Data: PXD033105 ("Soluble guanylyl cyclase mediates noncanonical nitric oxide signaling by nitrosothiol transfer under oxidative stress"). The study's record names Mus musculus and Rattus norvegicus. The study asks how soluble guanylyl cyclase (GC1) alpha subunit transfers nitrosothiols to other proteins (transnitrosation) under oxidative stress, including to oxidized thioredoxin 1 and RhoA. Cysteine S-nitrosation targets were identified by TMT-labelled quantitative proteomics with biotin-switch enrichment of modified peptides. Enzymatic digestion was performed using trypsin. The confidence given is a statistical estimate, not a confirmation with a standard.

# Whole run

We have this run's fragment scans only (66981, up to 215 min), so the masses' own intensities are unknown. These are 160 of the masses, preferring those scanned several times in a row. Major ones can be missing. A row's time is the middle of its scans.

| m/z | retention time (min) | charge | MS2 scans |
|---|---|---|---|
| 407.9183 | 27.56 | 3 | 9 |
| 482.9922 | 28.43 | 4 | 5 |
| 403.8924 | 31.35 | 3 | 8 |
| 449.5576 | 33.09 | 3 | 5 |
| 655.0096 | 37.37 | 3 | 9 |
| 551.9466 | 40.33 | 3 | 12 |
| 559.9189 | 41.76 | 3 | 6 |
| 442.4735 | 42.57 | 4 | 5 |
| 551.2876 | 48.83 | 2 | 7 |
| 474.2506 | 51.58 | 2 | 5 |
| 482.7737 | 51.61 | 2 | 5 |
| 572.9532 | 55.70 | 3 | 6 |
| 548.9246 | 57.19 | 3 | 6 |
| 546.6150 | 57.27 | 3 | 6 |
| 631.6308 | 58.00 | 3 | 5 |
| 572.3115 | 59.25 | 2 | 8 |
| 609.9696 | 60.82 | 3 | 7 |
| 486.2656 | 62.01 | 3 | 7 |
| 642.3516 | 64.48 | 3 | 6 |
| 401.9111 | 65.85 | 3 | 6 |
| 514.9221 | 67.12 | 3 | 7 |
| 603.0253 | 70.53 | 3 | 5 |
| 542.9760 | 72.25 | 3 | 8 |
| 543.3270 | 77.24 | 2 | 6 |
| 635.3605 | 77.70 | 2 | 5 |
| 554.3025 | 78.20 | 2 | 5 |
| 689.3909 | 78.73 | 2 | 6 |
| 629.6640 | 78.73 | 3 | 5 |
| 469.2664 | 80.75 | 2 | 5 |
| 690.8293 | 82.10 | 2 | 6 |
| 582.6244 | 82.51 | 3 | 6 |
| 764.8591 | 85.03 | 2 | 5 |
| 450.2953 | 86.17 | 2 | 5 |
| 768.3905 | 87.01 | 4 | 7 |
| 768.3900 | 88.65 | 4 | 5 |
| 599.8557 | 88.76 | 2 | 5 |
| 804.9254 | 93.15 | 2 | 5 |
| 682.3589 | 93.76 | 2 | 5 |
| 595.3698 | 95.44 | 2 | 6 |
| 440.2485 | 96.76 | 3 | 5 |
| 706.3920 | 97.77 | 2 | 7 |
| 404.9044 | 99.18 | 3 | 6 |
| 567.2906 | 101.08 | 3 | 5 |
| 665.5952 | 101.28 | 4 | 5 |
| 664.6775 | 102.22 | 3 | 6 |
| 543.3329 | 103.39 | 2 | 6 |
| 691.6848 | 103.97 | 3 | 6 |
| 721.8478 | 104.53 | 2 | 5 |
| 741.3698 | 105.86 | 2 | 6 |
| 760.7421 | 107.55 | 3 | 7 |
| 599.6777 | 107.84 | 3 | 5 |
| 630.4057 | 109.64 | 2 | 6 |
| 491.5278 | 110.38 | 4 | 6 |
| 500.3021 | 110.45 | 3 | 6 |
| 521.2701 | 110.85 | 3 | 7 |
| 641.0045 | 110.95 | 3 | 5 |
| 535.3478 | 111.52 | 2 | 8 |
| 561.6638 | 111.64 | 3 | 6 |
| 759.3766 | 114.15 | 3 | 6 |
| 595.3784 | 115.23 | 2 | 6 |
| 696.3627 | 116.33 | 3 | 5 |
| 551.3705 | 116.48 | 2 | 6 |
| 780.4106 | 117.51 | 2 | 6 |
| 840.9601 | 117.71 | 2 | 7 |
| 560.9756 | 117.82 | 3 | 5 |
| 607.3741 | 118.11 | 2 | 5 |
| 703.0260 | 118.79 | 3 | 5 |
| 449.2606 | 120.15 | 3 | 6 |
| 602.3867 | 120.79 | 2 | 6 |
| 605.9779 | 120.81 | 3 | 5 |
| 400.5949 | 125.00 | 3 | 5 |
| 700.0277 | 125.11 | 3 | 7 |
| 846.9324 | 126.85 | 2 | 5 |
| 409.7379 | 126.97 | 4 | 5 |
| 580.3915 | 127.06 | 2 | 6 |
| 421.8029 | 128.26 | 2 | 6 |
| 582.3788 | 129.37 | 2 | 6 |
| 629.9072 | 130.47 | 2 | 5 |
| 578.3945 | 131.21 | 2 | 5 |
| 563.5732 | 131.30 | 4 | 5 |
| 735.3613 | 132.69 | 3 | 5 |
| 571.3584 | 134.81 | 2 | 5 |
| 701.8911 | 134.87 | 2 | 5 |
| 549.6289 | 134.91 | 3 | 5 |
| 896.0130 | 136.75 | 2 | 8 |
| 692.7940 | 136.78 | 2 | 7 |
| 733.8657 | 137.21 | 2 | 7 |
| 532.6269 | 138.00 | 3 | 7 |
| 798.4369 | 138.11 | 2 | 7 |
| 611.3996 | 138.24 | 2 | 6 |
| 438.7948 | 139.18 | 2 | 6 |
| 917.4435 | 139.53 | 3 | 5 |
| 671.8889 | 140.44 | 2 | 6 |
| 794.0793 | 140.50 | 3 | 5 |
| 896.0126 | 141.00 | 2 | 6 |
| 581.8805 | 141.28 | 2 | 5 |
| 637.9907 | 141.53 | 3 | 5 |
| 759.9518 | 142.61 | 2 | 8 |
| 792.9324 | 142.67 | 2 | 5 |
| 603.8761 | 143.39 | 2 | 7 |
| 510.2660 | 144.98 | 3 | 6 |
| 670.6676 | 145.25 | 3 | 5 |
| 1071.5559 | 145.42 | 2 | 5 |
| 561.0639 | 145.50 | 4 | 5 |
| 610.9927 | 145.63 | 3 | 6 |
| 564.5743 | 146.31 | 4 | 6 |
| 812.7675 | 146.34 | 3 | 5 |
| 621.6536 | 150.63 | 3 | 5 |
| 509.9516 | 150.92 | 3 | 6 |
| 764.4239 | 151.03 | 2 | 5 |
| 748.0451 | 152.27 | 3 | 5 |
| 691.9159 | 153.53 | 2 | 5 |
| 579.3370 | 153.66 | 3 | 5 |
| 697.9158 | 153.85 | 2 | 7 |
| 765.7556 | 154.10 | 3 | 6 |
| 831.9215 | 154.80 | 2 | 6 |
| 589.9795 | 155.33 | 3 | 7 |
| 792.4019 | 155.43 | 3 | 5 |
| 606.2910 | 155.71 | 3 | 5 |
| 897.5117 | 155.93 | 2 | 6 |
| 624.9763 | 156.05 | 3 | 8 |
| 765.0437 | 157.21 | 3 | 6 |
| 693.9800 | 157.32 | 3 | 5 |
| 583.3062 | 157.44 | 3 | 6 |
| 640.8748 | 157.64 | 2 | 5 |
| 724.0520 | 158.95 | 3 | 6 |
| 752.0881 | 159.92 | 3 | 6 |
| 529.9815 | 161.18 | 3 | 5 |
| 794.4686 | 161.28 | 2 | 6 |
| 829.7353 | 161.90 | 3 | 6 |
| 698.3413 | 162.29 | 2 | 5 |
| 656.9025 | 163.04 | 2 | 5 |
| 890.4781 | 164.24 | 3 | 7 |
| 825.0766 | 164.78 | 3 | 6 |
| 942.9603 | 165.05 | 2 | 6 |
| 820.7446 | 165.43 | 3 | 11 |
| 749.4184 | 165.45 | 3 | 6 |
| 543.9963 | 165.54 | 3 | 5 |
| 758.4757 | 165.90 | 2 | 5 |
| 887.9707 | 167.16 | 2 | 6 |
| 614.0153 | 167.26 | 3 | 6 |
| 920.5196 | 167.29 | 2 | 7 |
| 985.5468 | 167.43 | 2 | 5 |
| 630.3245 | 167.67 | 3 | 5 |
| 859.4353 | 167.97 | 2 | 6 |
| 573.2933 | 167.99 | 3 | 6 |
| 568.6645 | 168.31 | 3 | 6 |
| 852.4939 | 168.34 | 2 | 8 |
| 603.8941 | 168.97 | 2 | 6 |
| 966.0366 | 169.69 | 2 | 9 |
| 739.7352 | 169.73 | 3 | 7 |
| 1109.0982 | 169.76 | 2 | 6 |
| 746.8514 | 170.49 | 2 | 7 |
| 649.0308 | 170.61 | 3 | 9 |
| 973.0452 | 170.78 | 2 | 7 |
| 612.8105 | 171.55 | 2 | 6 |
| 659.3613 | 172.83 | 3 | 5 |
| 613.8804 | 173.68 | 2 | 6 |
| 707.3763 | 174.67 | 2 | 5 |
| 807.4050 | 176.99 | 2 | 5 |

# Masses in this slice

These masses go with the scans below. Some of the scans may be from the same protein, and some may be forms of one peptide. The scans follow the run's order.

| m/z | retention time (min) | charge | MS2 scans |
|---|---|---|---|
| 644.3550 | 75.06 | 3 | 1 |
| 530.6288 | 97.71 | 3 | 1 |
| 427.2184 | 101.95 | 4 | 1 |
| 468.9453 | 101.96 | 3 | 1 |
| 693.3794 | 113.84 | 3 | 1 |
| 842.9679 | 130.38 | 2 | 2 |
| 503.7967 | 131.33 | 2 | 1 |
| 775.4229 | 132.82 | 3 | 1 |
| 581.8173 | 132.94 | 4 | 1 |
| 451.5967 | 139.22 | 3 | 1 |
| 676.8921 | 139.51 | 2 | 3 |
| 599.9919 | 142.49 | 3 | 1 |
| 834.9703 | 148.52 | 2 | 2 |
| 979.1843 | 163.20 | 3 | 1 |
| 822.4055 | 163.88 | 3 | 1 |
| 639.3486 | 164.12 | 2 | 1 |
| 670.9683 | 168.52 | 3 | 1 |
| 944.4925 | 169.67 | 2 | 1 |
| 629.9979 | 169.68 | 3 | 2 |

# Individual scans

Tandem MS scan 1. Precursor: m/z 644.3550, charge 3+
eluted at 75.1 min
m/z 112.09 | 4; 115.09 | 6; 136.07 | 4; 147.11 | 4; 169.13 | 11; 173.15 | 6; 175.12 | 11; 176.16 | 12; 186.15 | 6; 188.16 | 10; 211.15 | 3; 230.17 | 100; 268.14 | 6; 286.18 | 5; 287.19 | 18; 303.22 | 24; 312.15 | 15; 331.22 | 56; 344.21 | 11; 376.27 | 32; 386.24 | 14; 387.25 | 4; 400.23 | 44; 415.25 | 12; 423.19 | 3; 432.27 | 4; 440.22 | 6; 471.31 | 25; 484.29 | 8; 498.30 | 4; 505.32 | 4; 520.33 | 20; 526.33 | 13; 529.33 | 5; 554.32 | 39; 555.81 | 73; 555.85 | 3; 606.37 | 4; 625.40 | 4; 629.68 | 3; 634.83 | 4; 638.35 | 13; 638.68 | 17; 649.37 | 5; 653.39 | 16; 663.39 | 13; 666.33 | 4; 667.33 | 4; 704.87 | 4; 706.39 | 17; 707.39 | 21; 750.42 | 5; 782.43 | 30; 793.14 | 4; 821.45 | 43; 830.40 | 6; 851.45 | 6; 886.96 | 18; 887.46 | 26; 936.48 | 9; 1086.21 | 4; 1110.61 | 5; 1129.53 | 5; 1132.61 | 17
Leading candidate: [TMT6plex]-GGARVEPVDASGTEK[TMT6plex]
ID confidence: high
Peaks accounted for: y(1) = 376.27, y(2) = 505.32, y(3) = 606.37, y(4) = 663.39, y(5) = 750.42, y(6) = 821.45, y(7) = 936.48, y(9) = 1132.61, b(1) = 287.19, b(2) = 344.21, b(3) = 415.25, b(4)(2+) = 286.18, b(6)(2+) = 400.23, b(8)(2+) = 498.30, b(9) = 1110.61, b(9)(2+) = 555.81, b(11)(2+) = 634.83, b(4)-NH3 = 554.32, b(5)-NH3 = 653.39, b(6)-NH3 = 782.43, b(13)-H2O(2+) = 704.87, a(3) = 387.25, precursor-H2O(3+) = 638.35, precursor-NH3(3+) = 638.68, internal PVD = 312.15, R-NH3 immonium = 112.09, whole tag = 230.17

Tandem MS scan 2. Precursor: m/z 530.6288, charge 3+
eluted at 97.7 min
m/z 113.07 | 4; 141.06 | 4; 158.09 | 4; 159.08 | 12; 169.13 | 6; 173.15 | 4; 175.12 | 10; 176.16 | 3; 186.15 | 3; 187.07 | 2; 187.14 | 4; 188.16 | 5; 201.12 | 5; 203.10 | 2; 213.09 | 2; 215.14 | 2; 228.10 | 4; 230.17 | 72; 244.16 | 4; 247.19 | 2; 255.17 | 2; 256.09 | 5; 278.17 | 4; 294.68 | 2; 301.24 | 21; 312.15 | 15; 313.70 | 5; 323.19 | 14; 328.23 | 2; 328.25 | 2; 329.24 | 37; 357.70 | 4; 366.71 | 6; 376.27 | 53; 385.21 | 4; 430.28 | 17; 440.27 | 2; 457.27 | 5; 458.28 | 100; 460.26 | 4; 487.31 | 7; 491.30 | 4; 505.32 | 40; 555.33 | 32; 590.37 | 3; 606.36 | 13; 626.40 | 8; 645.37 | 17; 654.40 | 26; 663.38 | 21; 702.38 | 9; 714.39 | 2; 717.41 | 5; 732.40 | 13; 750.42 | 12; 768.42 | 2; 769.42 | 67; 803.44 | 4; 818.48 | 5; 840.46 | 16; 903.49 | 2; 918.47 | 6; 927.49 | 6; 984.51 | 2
Relative to scan 1, this peptide measures about 341.18 Da lighter. The peaks in common include that scan's y(1), y(2), y(3), y(4) and y(5). Moved by the same mass: scan 1's b(9) to 769.42 (b(5) here).
Leading candidate: [TMT6plex]-VEPVDASGTEK[TMT6plex]
ID confidence: high
Peaks accounted for: y(1) = 376.27, y(2) = 505.32, y(3) = 606.36, y(4) = 663.38, y(5) = 750.42, b(1) = 329.24, b(2) = 458.28, b(3) = 555.33, b(4) = 654.40, b(5) = 769.42, b(6) = 840.46, b(7) = 927.49, b(8) = 984.51, y(2)-H2O = 487.31, y(2)-H2O(2+) = 244.16, y(3)-H2O(2+) = 294.68, y(4)-H2O = 645.37, y(4)-H2O(2+) = 323.19, y(5)-H2O = 732.40, y(5)-H2O(2+) = 366.71, y(6)-H2O = 803.44, y(7)-H2O = 918.47, b(2)-H2O = 440.27, a(1) = 301.24, a(2) = 430.28, a(4) = 626.40, internal AS-H2O = 141.06, internal AS = 159.08, internal DA = 187.07, internal PVD = 312.15, whole tag = 230.17

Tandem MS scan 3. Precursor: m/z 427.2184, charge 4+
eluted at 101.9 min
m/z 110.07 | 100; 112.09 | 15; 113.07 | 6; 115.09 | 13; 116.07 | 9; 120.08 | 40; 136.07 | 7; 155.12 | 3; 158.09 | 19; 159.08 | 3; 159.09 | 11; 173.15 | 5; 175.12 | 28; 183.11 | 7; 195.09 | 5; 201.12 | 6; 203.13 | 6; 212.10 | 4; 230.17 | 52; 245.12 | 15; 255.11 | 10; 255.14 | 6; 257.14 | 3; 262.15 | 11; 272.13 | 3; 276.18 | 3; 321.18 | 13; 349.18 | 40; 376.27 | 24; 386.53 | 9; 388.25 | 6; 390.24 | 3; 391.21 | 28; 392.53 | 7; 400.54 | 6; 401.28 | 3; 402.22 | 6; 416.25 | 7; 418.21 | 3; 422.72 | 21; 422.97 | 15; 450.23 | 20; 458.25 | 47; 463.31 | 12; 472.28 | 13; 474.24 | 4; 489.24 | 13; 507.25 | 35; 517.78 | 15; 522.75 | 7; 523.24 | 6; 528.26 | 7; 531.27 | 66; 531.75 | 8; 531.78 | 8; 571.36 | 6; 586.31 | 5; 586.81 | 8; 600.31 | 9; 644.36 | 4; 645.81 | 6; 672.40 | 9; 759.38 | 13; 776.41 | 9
Leading candidate: [TMT6plex]-WDLDRFHGTSSR
ID confidence: high
Peaks accounted for: y(1) = 175.12, y(2) = 262.15, y(3) = 349.18, y(4) = 450.23, y(5) = 507.25, y(8)(2+) = 474.24, y(9)(2+) = 531.75, y(10)(3+) = 392.53, y(11)(2+) = 645.81, b(1) = 416.25, b(2) = 531.27, b(3) = 644.36, b(4) = 759.38, b(5)(2+) = 458.25, b(6)(2+) = 531.78, b(7)(2+) = 600.31, b(7)(3+) = 400.54, y(1)-NH3 = 158.09, y(2)-NH3 = 245.12, y(5)-H2O = 489.24, y(9)-H2O(2+) = 522.75, y(9)-NH3(2+) = 523.24, a(1) = 388.25, precursor-H2O(4+) = 422.72, precursor-NH3(4+) = 422.97, internal GT = 159.08, internal HG = 195.09, internal DR = 272.13, H immonium = 110.07, R-NH3 immonium = 112.09, F immonium = 120.08, W immonium = 159.09, whole tag = 230.17

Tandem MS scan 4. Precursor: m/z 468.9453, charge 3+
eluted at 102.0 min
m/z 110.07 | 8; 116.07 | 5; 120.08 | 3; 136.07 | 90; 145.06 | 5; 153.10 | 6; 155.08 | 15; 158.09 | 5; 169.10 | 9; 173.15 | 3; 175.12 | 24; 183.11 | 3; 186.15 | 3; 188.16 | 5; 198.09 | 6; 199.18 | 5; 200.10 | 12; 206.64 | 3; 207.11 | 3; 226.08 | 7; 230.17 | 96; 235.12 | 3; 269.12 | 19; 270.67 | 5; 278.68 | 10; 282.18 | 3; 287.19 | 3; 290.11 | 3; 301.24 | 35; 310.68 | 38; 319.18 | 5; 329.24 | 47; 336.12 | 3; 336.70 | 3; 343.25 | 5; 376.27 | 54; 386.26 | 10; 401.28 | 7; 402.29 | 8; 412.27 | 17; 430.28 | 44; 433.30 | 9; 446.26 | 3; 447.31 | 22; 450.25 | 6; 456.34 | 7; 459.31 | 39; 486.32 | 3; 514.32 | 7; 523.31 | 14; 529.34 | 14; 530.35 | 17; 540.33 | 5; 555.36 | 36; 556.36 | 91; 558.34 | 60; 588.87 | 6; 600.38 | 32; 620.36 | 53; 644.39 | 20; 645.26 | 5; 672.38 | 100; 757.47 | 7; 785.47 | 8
Leading candidate: [TMT6plex]-VTQNLPM[Oxidation]K[TMT6plex]
ID confidence: high
Peaks accounted for: y(1) = 376.27, y(2) = 523.31, y(3) = 620.36, y(3)(2+) = 310.68, b(1) = 329.24, b(2) = 430.28, b(3) = 558.34, b(4) = 672.38, b(5) = 785.47, y(2)-CH4SO = 459.31, y(3)-CH4SO = 556.36, y(3)-CH4SO(2+) = 278.68, b(2)-H2O = 412.27, b(3)-H2O = 540.33, a(1) = 301.24, a(2) = 402.29, a(3) = 530.35, a(4) = 644.39, a(5) = 757.47, whole tag = 230.17

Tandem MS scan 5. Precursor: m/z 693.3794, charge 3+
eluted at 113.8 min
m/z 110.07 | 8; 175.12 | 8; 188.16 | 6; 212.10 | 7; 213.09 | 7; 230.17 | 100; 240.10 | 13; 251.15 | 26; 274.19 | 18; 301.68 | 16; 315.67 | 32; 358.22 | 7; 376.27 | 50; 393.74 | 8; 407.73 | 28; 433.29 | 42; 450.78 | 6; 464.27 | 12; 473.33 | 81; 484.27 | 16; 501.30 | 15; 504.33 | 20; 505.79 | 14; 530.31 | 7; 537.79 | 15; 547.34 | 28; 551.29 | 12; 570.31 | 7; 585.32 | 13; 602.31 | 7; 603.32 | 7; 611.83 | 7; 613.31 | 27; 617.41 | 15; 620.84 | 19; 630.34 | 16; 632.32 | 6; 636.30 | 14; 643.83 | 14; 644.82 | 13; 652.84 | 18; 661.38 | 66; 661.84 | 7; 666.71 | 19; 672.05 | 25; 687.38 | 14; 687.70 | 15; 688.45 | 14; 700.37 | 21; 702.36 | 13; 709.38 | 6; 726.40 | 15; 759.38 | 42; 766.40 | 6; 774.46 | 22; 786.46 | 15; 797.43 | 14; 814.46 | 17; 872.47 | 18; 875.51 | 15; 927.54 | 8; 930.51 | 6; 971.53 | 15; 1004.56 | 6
Leading candidate: [TMT6plex]-RDEIAIM[Oxidation]ETINNGK[TMT6plex]
ID confidence: high
Peaks accounted for: y(1) = 376.27, y(2) = 433.29, y(3) = 547.34, y(4) = 661.38, y(5) = 774.46, y(6) = 875.51, y(7) = 1004.56, b(2) = 501.30, b(2)(2+) = 251.15, b(3) = 630.34, b(3)(2+) = 315.67, b(5) = 814.46, b(5)(2+) = 407.73, b(6) = 927.54, b(6)(2+) = 464.27, b(7)(2+) = 537.79, b(8)(2+) = 602.31, b(9)(2+) = 652.84, b(10)(2+) = 709.38, b(11)(2+) = 766.40, y(3)-NH3 = 530.31, b(2)-NH3 = 484.27, b(3)-NH3 = 613.31, b(4)-NH3 = 726.40, b(5)-NH3 = 797.43, b(9)-H2O(2+) = 643.83, b(10)-H2O(2+) = 700.37, a(5) = 786.46, precursor-CH4SO(3+) = 672.05, precursor-H2O(3+) = 687.38, precursor-NH3(3+) = 687.70, whole tag = 230.17

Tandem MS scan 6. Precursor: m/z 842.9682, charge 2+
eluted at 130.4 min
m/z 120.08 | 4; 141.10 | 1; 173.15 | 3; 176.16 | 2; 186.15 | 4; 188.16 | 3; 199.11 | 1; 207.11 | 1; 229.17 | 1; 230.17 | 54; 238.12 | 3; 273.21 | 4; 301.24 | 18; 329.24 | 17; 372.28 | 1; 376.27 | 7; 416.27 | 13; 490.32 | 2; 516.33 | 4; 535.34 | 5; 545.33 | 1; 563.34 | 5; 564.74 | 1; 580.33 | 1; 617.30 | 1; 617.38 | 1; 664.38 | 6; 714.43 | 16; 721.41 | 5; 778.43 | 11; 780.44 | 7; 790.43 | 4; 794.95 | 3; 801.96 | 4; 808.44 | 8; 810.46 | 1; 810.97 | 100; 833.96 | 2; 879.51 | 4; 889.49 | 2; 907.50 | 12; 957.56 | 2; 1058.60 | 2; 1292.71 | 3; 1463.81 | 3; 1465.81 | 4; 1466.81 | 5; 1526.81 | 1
Leading candidate: [TMT6plex]-VSFTGSVPTGM[Oxidation]K[TMT6plex]
ID confidence: high
Peaks accounted for: y(1) = 376.27, y(3) = 580.33, y(5) = 778.43, b(1) = 329.24, b(2) = 416.27, b(3) = 563.34, b(4) = 664.38, b(5) = 721.41, b(6) = 808.44, b(7) = 907.50, y(3)-CH4SO = 516.33, y(4)-CH4SO = 617.38, y(5)-CH4SO = 714.43, y(8)-CH4SO = 957.56, y(9)-CH4SO = 1058.60, b(3)-H2O = 545.33, b(6)-H2O = 790.43, b(7)-H2O = 889.49, a(1) = 301.24, a(3) = 535.34, a(6) = 780.44, a(7) = 879.51, precursor-CH4SO(2+) = 810.97, precursor-H2O(2+) = 833.96, F immonium = 120.08, whole tag = 230.17

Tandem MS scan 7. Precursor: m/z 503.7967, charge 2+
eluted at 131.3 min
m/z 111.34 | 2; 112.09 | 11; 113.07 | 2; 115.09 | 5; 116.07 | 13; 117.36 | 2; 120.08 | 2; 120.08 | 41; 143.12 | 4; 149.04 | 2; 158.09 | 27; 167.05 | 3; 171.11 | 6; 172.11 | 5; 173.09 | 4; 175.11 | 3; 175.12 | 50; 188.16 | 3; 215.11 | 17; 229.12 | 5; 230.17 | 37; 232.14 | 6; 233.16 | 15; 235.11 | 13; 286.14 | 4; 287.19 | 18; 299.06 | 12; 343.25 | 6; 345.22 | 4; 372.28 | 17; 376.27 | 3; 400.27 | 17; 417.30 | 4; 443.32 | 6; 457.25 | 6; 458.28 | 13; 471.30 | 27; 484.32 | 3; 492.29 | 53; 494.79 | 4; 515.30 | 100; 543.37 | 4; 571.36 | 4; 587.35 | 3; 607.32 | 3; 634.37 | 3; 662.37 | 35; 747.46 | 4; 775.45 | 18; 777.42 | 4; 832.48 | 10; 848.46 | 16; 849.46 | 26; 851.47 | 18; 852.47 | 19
Leading candidate: [TMT6plex]-GIDFIGR
ID confidence: fairly high
Peaks accounted for: y(1) = 175.12, y(2) = 232.14, y(3) = 345.22, y(4) = 492.29, y(5) = 607.32, b(1) = 287.19, b(2) = 400.27, b(3) = 515.30, b(4) = 662.37, b(5) = 775.45, b(6) = 832.48, y(1)-NH3 = 158.09, y(2)-NH3 = 215.11, a(2) = 372.28, a(4) = 634.37, a(5) = 747.46, precursor-H2O(2+) = 494.79, internal IG-CO = 143.12, internal IG = 171.11, internal ID = 229.12, R-NH3 immonium = 112.09, F immonium = 120.08, whole tag = 230.17

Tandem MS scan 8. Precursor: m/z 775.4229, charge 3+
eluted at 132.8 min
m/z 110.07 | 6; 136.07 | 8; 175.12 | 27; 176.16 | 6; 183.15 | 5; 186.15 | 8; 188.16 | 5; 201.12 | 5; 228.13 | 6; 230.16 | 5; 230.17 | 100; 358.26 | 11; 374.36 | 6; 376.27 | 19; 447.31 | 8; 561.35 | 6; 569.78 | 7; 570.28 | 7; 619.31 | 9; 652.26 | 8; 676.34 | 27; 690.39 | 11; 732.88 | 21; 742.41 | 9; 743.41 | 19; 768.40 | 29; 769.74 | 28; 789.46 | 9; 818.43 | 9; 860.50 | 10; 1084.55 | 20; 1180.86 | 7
Leading candidate: [TMT6plex]-C[Methylthio]SGEK[TMT6plex]EVNLAVENAK[TMT6plex]
ID confidence: high
Peaks accounted for: y(1) = 376.27, y(2) = 447.31, y(3) = 561.35, y(4) = 690.39, y(5) = 789.46, y(6) = 860.50, b(4) = 652.26, b(6)(2+) = 569.78, b(7)(2+) = 619.31, b(8)(2+) = 676.34, b(9)(2+) = 732.88, b(10)(2+) = 768.40, y(1)-H2O = 358.26, precursor-NH3(3+) = 769.74, internal NL = 228.13, whole tag = 230.17, b(6)(2+) M+1 = 570.28

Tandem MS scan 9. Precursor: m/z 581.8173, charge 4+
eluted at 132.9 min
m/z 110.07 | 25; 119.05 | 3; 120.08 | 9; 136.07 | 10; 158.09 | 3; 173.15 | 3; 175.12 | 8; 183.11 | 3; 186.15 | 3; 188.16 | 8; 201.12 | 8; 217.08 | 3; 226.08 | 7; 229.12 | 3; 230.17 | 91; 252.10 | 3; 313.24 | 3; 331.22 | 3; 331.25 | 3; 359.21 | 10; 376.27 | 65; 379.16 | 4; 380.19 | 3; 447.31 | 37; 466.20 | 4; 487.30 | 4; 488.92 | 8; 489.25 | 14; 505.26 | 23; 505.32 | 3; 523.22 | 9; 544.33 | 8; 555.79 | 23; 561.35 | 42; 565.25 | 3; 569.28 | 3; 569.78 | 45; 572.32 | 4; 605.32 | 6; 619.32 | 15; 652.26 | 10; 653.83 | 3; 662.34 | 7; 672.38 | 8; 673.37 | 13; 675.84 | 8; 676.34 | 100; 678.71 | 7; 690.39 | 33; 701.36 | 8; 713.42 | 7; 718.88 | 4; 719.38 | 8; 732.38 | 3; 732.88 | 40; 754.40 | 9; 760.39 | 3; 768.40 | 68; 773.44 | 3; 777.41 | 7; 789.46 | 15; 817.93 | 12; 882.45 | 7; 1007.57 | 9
Same neutral mass as scan 8, in a different charge state and at about the same time. The peaks in common include scan 8's b(8)(2+), b(9)(2+), b(10)(2+), y(1), y(2), y(3), y(4) and y(5).
Leading candidate: [TMT6plex]-C[Methylthio]SGEK[TMT6plex]EVNLAVENAK[TMT6plex]
ID confidence: high
Peaks accounted for: y(1) = 376.27, y(2) = 447.31, y(3) = 561.35, y(4) = 690.39, y(5) = 789.46, b(1) = 379.16, b(2) = 466.20, b(3) = 523.22, b(4) = 652.26, b(5)(2+) = 505.26, b(6)(2+) = 569.78, b(7)(2+) = 619.32, b(8)(2+) = 676.34, b(9)(2+) = 732.88, b(10)(2+) = 768.40, b(11)(2+) = 817.93, b(12)(2+) = 882.45, y(4)-H2O = 672.38, y(4)-NH3 = 673.37, internal EV-CO = 201.12, internal EV = 229.12, internal EK[TMT6plex] = 487.30, internal GEK[TMT6plex] = 544.33, whole tag = 230.17

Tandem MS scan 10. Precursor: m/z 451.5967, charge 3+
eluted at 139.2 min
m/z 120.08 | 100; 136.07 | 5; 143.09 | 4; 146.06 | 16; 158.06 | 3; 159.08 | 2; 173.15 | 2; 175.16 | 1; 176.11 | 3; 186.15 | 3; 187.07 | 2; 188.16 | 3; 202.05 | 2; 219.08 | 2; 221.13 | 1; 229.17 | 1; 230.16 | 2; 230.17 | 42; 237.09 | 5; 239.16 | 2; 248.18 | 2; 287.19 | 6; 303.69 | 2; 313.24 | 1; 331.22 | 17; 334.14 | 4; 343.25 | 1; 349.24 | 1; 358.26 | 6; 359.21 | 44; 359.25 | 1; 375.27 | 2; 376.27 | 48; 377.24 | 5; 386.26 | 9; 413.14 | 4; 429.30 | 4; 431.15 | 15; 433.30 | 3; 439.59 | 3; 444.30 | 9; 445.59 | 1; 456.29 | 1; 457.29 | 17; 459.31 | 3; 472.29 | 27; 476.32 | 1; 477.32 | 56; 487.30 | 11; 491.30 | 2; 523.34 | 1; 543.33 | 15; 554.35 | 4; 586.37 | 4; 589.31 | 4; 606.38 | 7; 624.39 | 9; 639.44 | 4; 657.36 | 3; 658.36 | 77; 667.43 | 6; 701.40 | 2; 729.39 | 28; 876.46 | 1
Leading candidate: [TMT6plex]-EIADAFTK[TMT6plex]
ID confidence: high
Peaks accounted for: y(1) = 376.27, y(2) = 477.32, y(2)(2+) = 239.16, y(3) = 624.39, b(1) = 359.21, b(2) = 472.29, b(3) = 543.33, b(4) = 658.36, b(5) = 729.39, b(6) = 876.46, y(1)-H2O = 358.26, y(1)-NH3 = 359.25, y(2)-H2O = 459.31, y(2)-H2O(2+) = 230.16, y(3)-H2O = 606.38, y(3)-H2O(2+) = 303.69, a(1) = 331.22, a(2) = 444.30, a(5) = 701.40, precursor-H2O(3+) = 445.59, internal AD-CO = 159.08, internal AD = 187.07, internal DAF = 334.14, F immonium = 120.08, whole tag = 230.17

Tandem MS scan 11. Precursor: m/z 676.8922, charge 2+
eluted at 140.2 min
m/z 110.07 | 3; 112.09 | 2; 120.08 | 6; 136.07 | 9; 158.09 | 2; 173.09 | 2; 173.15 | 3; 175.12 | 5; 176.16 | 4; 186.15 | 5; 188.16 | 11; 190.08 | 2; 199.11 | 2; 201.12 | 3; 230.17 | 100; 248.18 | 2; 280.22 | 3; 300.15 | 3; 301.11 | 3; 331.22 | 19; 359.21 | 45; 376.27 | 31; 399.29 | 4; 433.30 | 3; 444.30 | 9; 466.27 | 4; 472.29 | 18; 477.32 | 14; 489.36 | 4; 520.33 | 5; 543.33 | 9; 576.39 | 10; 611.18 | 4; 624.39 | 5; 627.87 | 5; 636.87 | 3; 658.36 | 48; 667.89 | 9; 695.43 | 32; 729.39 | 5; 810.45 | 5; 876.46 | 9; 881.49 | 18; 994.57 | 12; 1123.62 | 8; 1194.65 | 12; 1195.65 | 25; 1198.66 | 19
Same neutral mass as scan 10, in a different charge state. Recurring here: that scan's b(2), b(3), b(4), b(5), b(6), y(1), y(2) and y(3).
Leading candidate: [TMT6plex]-EIADAFTK[TMT6plex]
ID confidence: high
Peaks accounted for: y(1) = 376.27, y(2) = 477.32, y(3) = 624.39, y(4) = 695.43, y(5) = 810.45, y(6) = 881.49, y(7) = 994.57, b(1) = 359.21, b(2) = 472.29, b(3) = 543.33, b(4) = 658.36, b(5) = 729.39, b(6) = 876.46, a(1) = 331.22, a(2) = 444.30, precursor-H2O(2+) = 667.89, internal IAD = 300.15, F immonium = 120.08, whole tag = 230.17

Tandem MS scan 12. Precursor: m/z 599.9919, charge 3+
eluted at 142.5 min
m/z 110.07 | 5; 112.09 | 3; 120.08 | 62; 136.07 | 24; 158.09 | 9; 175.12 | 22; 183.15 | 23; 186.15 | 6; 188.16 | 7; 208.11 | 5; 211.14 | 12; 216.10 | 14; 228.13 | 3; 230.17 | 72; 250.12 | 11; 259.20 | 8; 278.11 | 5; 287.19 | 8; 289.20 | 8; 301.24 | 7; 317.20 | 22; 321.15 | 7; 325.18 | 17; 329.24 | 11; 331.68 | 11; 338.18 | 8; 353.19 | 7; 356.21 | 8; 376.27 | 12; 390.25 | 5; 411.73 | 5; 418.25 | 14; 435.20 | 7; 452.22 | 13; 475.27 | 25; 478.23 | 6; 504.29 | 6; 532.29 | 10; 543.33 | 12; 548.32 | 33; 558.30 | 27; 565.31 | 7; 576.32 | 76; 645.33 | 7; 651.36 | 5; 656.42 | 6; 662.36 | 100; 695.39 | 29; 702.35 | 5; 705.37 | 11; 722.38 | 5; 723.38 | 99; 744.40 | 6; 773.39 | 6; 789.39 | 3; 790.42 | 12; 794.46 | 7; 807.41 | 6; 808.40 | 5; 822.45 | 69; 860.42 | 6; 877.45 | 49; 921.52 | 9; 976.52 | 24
Leading candidate: [TMT6plex]-STGTFVVSQPLNYR
ID confidence: high
Peaks accounted for: y(1) = 175.12, y(2) = 338.18, y(3) = 452.22, y(4) = 565.31, y(5) = 662.36, y(5)(2+) = 331.68, y(6) = 790.42, y(7) = 877.45, y(8) = 976.52, b(1) = 317.20, b(2) = 418.25, b(3) = 475.27, b(4) = 576.32, b(5) = 723.38, b(6) = 822.45, b(7) = 921.52, y(1)-NH3 = 158.09, y(2)-NH3 = 321.15, y(3)-NH3 = 435.20, y(5)-NH3 = 645.33, y(6)-NH3 = 773.39, y(7)-NH3 = 860.42, b(4)-H2O = 558.30, b(5)-H2O = 705.37, a(1) = 289.20, a(2) = 390.25, a(4) = 548.32, a(5) = 695.39, a(6) = 794.46, internal PL-CO = 183.15, internal PL = 211.14, internal SQ = 216.10, internal LN = 228.13, internal NY-CO = 250.12, internal NY = 278.11, internal PLN = 325.18, R-NH3 immonium = 112.09, F immonium = 120.08, Y immonium = 136.07, whole tag = 230.17

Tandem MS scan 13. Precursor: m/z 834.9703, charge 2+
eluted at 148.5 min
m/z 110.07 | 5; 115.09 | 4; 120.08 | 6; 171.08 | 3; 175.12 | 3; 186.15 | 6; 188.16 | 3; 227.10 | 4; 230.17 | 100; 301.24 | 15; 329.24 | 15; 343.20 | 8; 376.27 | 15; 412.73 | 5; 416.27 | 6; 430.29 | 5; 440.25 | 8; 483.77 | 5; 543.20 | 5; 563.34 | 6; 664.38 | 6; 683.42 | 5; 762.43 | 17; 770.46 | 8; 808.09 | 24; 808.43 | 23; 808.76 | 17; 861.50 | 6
Relative to scan 6, the neutral mass is about 16.00 Da lighter. Shared peaks include that scan's b(1), b(2), b(3), b(4), b(6) and y(1). Moved by the same mass: that scan's y(5) to 762.43.
Leading candidate: [TMT6plex]-VSFTGSVPTGMK[TMT6plex]
ID confidence: high
Peaks accounted for: y(1) = 376.27, y(5) = 762.43, y(6) = 861.50, b(1) = 329.24, b(2) = 416.27, b(3) = 563.34, b(4) = 664.38, b(6) = 808.43, a(1) = 301.24, F immonium = 120.08, whole tag = 230.17

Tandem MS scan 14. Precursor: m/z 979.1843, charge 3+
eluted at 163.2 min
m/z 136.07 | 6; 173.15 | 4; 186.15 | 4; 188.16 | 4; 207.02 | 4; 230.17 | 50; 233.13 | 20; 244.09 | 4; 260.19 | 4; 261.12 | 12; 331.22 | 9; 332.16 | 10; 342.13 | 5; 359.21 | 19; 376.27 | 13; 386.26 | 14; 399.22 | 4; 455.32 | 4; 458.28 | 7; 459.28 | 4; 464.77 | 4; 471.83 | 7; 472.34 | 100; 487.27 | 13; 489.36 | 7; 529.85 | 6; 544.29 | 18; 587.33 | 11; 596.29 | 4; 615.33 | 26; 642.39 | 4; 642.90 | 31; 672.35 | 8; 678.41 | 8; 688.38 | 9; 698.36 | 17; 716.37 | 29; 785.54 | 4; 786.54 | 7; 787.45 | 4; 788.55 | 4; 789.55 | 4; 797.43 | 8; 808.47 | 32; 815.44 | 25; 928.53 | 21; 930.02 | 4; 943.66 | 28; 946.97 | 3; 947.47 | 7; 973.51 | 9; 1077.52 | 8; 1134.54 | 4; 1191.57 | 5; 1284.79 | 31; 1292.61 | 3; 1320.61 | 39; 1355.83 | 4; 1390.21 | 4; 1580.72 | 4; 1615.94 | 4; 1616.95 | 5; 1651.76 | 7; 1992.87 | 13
Leading candidate: [TMT6plex]-EQGATVLC[Methylthio]GGEPYAPEDPK[TMT6plex]LK[TMT6plex]
ID confidence: high
Peaks accounted for: y(1) = 376.27, y(2) = 489.36, y(4) = 943.66, y(4)(2+) = 472.34, y(5)(2+) = 529.85, y(7) = 1284.79, y(7)(2+) = 642.90, y(8) = 1355.83, y(8)(2+) = 678.41, y(10) = 1615.94, y(10)(2+) = 808.47, y(13)(2+) = 930.02, b(1) = 359.21, b(2) = 487.27, b(3) = 544.29, b(4) = 615.33, b(5) = 716.37, b(6) = 815.44, b(7) = 928.53, b(8) = 1077.52, b(9) = 1134.54, b(10) = 1191.57, b(11) = 1320.61, b(13) = 1580.72, b(14) = 1651.76, b(17) = 1992.87, b(5)-H2O = 698.36, b(6)-H2O = 797.43, a(1) = 331.22, a(2) = 459.28, a(4) = 587.33, a(5) = 688.38, a(6) = 787.45, a(11) = 1292.61, precursor-NH3(3+) = 973.51, internal C[Methylthio]G = 207.02, internal PY-CO = 233.13, internal GGE = 244.09, internal PY = 261.12, internal PYA = 332.16, internal PED = 342.13, internal PK[TMT6plex] = 455.32, Y immonium = 136.07, whole tag = 230.17

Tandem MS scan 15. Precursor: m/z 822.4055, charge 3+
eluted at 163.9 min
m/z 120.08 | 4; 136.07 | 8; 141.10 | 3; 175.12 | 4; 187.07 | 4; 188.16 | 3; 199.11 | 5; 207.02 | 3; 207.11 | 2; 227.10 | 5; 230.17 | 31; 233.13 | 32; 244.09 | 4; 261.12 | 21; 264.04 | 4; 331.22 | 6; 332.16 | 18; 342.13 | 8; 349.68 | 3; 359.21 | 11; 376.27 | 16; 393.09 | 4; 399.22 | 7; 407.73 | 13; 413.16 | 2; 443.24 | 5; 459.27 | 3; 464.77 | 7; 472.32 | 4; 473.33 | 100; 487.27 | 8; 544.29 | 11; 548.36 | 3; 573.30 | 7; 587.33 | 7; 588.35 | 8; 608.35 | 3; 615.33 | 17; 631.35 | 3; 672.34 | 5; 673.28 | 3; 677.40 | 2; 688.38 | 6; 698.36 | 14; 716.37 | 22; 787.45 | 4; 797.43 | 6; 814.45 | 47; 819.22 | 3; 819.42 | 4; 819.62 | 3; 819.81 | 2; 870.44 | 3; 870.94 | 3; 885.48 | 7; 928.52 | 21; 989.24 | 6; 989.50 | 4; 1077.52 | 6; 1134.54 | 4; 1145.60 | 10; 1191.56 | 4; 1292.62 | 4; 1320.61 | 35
Relative to scan 14, this peptide measures about 470.34 Da lighter. Recurring here: scan 14's b(4), b(5), b(7), b(8), b(9), b(10), b(11) and y(1). Moved by the same mass, divided by the ion's charge: that scan's y(4) to 473.33 (y(2) here), y(7) to 814.45 (y(5) here), y(7)(2+) to 407.73 (y(5)(2+) here), y(8) to 885.48 (y(6) here), y(8)(2+) to 443.24 (y(6)(2+) here).
Leading candidate: [TMT6plex]-EQGATVLC[Methylthio]GGEPYAPEDPK[TMT6plex]
ID confidence: high
Peaks accounted for: y(1) = 376.27, y(2) = 473.33, y(3) = 588.35, y(5) = 814.45, y(5)(2+) = 407.73, y(6) = 885.48, y(6)(2+) = 443.24, y(8) = 1145.60, y(8)(2+) = 573.30, b(1) = 359.21, b(2) = 487.27, b(3) = 544.29, b(4) = 615.33, b(5) = 716.37, b(7) = 928.52, b(8) = 1077.52, b(9) = 1134.54, b(10) = 1191.56, b(11) = 1320.61, b(5)-H2O = 698.36, b(6)-H2O = 797.43, a(1) = 331.22, a(2) = 459.27, a(4) = 587.33, a(5) = 688.38, a(11) = 1292.62, internal GE = 187.07, internal EP-CO = 199.11, internal C[Methylthio]G = 207.02, internal EP = 227.10, internal PY-CO = 233.13, internal GGE = 244.09, internal PY = 261.12, internal C[Methylthio]GG = 264.04, internal PYA = 332.16, internal PED = 342.13, internal C[Methylthio]GGE = 393.09, internal APED = 413.16, internal PYAPED = 673.28, Y immonium = 136.07, whole tag = 230.17

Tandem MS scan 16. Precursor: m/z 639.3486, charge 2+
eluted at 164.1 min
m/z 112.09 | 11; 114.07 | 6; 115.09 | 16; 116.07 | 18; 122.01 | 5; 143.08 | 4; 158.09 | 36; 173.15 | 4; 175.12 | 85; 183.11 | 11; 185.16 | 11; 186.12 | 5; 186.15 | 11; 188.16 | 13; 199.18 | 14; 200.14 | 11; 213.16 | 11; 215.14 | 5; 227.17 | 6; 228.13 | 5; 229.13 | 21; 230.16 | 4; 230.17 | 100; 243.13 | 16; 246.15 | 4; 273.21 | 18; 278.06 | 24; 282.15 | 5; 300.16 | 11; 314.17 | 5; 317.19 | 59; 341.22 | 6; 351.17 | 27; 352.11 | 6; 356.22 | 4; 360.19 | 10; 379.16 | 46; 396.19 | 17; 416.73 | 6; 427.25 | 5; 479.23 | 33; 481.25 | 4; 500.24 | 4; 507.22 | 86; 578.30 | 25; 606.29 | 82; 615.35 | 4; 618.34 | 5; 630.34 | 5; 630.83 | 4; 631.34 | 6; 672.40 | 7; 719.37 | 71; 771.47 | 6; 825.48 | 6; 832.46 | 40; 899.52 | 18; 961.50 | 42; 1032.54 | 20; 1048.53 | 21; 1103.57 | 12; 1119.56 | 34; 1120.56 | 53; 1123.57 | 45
Leading candidate: [TMT6plex]-C[Methylthio]QVLLEAAR
ID confidence: high
Peaks accounted for: y(1) = 175.12, y(2) = 246.15, y(3) = 317.19, y(6) = 672.40, y(7) = 771.47, y(8) = 899.52, b(1) = 379.16, b(2) = 507.22, b(3) = 606.29, b(4) = 719.37, b(5) = 832.46, b(6) = 961.50, b(7) = 1032.54, b(8) = 1103.57, y(1)-NH3 = 158.09, y(2)-NH3 = 229.13, y(3)-NH3 = 300.16, a(1) = 351.17, a(2) = 479.23, a(3) = 578.30, precursor-H2O(2+) = 630.34, precursor-NH3(2+) = 630.83, internal AA-CO = 115.09, internal AA = 143.08, internal VL-CO = 185.16, internal LL-CO = 199.18, internal QV-CO = 200.14, internal VL = 213.16, internal LE-CO = 215.14, internal LL = 227.17, internal QV = 228.13, internal LE = 243.13, internal LEA = 314.17, internal QVL = 341.22, internal LLE = 356.22, internal LLEA = 427.25, R-NH3 immonium = 112.09, whole tag = 230.17, precursor-NH3(2+) M+1 = 631.34

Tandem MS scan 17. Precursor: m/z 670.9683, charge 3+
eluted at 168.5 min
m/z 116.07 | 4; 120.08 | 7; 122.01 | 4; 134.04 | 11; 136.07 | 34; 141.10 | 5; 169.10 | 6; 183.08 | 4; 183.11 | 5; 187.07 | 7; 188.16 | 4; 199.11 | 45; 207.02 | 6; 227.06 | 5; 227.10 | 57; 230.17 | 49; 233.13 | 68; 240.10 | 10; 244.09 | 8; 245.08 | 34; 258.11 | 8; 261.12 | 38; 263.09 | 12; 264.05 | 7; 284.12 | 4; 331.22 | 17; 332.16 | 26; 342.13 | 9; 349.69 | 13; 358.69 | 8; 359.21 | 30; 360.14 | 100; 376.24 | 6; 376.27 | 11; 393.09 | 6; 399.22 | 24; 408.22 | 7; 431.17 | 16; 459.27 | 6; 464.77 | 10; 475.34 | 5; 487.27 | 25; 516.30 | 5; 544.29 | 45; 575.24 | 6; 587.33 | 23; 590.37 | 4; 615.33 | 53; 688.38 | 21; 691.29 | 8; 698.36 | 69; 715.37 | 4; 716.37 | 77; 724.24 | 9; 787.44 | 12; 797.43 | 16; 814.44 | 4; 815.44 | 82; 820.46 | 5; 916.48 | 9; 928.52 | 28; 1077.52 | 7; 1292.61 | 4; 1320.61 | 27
Against scan 15, this peptide measures about 454.31 Da lighter. Shared peaks include scan 15's b(1), b(2), b(3), b(4), b(5), b(7), b(8) and b(11). Shifted by that mass: that scan's y(3) to 134.04 (y(1) here), y(5) to 360.14 (y(3) here), y(6) to 431.17 (y(4) here), y(8) to 691.29 (y(6) here).
Leading candidate: [TMT6plex]-EQGATVLC[Methylthio]GGEPYAPED
ID confidence: high
Peaks accounted for: y(1) = 134.04, y(2) = 263.09, y(3) = 360.14, y(4) = 431.17, y(6) = 691.29, b(1) = 359.21, b(2) = 487.27, b(3) = 544.29, b(4) = 615.33, b(5) = 716.37, b(6) = 815.44, b(7) = 928.52, b(8) = 1077.52, b(11) = 1320.61, y(2)-H2O = 245.08, y(3)-H2O = 342.13, b(5)-H2O = 698.36, b(6)-H2O = 797.43, a(1) = 331.22, a(2) = 459.27, a(3) = 516.30, a(4) = 587.33, a(5) = 688.38, a(6) = 787.44, a(11) = 1292.61, internal AP-CO = 141.10, internal AP = 169.10, internal GE = 187.07, internal EP-CO = 199.11, internal C[Methylthio]G = 207.02, internal EP = 227.10, internal PY-CO = 233.13, internal GGE = 244.09, internal PY = 261.12, internal C[Methylthio]GG = 264.05, internal GEP = 284.12, internal PYA = 332.16, internal C[Methylthio]GGE = 393.09, Y immonium = 136.07, whole tag = 230.17

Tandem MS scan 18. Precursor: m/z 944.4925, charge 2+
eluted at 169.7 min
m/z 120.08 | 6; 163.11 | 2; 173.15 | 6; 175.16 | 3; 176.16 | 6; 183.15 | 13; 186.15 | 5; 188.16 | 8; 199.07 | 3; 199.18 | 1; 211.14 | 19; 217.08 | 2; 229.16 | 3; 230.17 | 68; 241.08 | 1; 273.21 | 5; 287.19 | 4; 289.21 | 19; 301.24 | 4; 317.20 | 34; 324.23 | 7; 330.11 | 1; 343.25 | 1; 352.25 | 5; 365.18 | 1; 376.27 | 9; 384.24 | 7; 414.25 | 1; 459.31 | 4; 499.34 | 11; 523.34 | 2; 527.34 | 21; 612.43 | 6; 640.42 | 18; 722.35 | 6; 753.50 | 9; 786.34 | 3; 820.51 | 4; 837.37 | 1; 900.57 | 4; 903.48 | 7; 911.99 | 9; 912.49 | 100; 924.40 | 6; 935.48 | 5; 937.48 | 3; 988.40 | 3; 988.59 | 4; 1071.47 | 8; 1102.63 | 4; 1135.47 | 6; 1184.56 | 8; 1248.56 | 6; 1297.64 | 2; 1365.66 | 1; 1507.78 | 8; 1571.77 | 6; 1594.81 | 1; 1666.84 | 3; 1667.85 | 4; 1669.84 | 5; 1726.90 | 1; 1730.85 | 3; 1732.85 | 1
Leading candidate: [TMT6plex]-SPLIIFSDC[Methylthio]NM[Oxidation]K[TMT6plex]
ID confidence: high
Peaks accounted for: y(1) = 376.27, y(4) = 786.34, y(6) = 988.40, y(7) = 1135.47, y(8) = 1248.56, y(11) = 1571.77, b(1) = 317.20, b(2) = 414.25, b(3) = 527.34, b(4) = 640.42, b(5) = 753.50, b(6) = 900.57, b(8) = 1102.63, b(10) = 1365.66, y(2)-CH4SO = 459.31, y(4)-CH4SO = 722.35, y(5)-CH4SO = 837.37, y(6)-CH4SO = 924.40, y(7)-CH4SO = 1071.47, y(8)-CH4SO = 1184.56, y(9)-CH4SO = 1297.64, y(11)-CH4SO = 1507.78, a(1) = 289.21, a(3) = 499.34, a(4) = 612.43, precursor-CH4SO(2+) = 912.49, precursor-H2O(2+) = 935.48, internal PLI = 324.23, F immonium = 120.08, whole tag = 230.17

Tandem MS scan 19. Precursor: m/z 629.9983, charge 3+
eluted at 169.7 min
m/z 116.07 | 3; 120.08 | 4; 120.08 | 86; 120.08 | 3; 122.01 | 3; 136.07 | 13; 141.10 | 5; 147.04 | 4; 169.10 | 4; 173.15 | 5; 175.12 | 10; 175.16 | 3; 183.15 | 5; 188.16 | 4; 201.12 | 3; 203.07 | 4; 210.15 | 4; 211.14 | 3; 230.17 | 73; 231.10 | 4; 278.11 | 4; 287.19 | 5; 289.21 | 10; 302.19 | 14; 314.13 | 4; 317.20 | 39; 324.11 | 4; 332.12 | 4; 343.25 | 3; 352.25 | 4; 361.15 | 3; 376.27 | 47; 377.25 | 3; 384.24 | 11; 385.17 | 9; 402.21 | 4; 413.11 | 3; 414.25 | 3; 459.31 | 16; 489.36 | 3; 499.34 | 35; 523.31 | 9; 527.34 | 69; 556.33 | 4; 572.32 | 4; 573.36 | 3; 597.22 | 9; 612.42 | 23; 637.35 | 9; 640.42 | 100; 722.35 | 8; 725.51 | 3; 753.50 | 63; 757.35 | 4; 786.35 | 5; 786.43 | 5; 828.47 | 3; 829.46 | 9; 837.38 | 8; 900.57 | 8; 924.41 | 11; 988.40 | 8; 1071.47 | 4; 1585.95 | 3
The same neutral mass as scan 18, at another charge and at about the same time. Recurring here: that scan's b(2), b(3), b(4), b(5), b(6), y(1), y(4) and y(6).
Leading candidate: [TMT6plex]-SPLIIFSDC[Methylthio]NM[Oxidation]K[TMT6plex]
ID confidence: fairly high
Peaks accounted for: y(1) = 376.27, y(2) = 523.31, y(3) = 637.35, y(4) = 786.35, y(6) = 988.40, b(1) = 317.20, b(2) = 414.25, b(3) = 527.34, b(4) = 640.42, b(5) = 753.50, b(6) = 900.57, y(2)-CH4SO = 459.31, y(3)-CH4SO = 573.36, y(4)-CH4SO = 722.35, y(5)-CH4SO = 837.38, y(6)-CH4SO = 924.41, y(7)-CH4SO = 1071.47, a(1) = 289.21, a(3) = 499.34, a(4) = 612.42, a(5) = 725.51, internal PL-CO = 183.15, internal SD = 203.07, internal PL = 211.14, F immonium = 120.08, whole tag = 230.17

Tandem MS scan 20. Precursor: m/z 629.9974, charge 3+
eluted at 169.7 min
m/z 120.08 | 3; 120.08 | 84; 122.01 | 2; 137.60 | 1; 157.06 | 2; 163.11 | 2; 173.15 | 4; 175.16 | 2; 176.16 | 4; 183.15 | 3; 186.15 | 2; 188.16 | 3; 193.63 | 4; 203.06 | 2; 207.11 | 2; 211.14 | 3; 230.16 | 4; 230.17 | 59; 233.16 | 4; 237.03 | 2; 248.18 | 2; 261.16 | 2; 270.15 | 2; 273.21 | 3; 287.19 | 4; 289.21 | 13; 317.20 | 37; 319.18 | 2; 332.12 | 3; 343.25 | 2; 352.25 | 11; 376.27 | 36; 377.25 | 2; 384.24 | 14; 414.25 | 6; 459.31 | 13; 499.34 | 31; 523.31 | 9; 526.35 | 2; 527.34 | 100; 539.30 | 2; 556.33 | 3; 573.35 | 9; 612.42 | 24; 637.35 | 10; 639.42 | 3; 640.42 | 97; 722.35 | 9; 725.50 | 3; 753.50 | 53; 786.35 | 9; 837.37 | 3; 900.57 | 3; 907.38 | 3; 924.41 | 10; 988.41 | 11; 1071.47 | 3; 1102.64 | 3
Same neutral mass as scan 18, in a different charge state and at about the same time. Shared peaks include scan 18's b(3), b(4), b(5), b(6), b(8), y(1), y(4) and y(6).
Leading candidate: [TMT6plex]-SPLIIFSDC[Methylthio]NM[Oxidation]K[TMT6plex]
ID confidence: high
Peaks accounted for: y(1) = 376.27, y(2) = 523.31, y(3) = 637.35, y(3)(2+) = 319.18, y(4) = 786.35, y(6) = 988.41, b(1) = 317.20, b(2) = 414.25, b(3) = 527.34, b(4) = 640.42, b(5) = 753.50, b(6) = 900.57, b(8) = 1102.64, y(2)-CH4SO = 459.31, y(3)-CH4SO = 573.35, y(4)-CH4SO = 722.35, y(5)-CH4SO = 837.37, y(6)-CH4SO = 924.41, y(7)-CH4SO = 1071.47, a(1) = 289.21, a(3) = 499.34, a(4) = 612.42, internal PL-CO = 183.15, internal SD = 203.06, internal PL = 211.14, internal IF-CO = 233.16, internal IF = 261.16, F immonium = 120.08, whole tag = 230.17

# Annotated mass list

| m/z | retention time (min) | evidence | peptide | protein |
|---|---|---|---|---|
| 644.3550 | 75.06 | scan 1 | [TMT6plex]-GGARVEPVDASGTEK[TMT6plex] | Aldh9a1 |
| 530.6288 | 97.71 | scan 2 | [TMT6plex]-VEPVDASGTEK[TMT6plex] | Aldh9a1 |
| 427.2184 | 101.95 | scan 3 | [TMT6plex]-WDLDRFHGTSSR | Cps1 |
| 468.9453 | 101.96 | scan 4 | [TMT6plex]-VTQNLPM[Oxidation]K[TMT6plex] | Hnrnpul2 |
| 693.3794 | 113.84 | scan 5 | [TMT6plex]-RDEIAIM[Oxidation]ETINNGK[TMT6plex] | Aldh9a1 |
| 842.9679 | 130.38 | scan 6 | [TMT6plex]-VSFTGSVPTGM[Oxidation]K[TMT6plex] | Aldh9a1 |
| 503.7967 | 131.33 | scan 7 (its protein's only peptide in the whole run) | [TMT6plex]-GIDFIGR | Pdpr (rests on one peptide) |
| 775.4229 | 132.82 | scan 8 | [TMT6plex]-C[Methylthio]SGEK[TMT6plex]EVNLAVENAK[TMT6plex] | Aldh9a1 |
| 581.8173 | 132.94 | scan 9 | [TMT6plex]-C[Methylthio]SGEK[TMT6plex]EVNLAVENAK[TMT6plex] | Aldh9a1 |
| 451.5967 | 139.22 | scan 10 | [TMT6plex]-EIADAFTK[TMT6plex] | Aldh9a1 |
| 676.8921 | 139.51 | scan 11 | [TMT6plex]-EIADAFTK[TMT6plex] | Aldh9a1 |
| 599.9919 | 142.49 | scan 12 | [TMT6plex]-STGTFVVSQPLNYR | Aldh9a1 |
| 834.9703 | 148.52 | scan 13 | [TMT6plex]-VSFTGSVPTGMK[TMT6plex] | Aldh9a1 |
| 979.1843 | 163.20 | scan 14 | [TMT6plex]-EQGATVLC[Methylthio]GGEPYAPEDPK[TMT6plex]LK[TMT6plex] | Aldh9a1 |
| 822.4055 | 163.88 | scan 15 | [TMT6plex]-EQGATVLC[Methylthio]GGEPYAPEDPK[TMT6plex] | Aldh9a1 |
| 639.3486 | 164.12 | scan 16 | [TMT6plex]-C[Methylthio]QVLLEAAR | Aldh9a1 |
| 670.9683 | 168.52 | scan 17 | [TMT6plex]-EQGATVLC[Methylthio]GGEPYAPED | Aldh9a1 |
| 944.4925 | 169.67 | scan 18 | [TMT6plex]-SPLIIFSDC[Methylthio]NM[Oxidation]K[TMT6plex] | Aldh9a1 |
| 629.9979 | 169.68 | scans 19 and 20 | [TMT6plex]-SPLIIFSDC[Methylthio]NM[Oxidation]K[TMT6plex] | Aldh9a1 |

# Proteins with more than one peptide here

- Scans 1, 2, 5, 6, 8, 9, 10, 11, 12, 13, 14, 15, 16, 17, 18, 19 and 20: 12 peptides of 4-trimethylaminobutyraldehyde dehydrogenase (Aldh9a1, Q9JLJ3, Rattus norvegicus). These scans cover residues 2-30, 45-59, 74-82, 88-101, 228-239, 259-270, 299-306 and 348-368 of its 494 residues.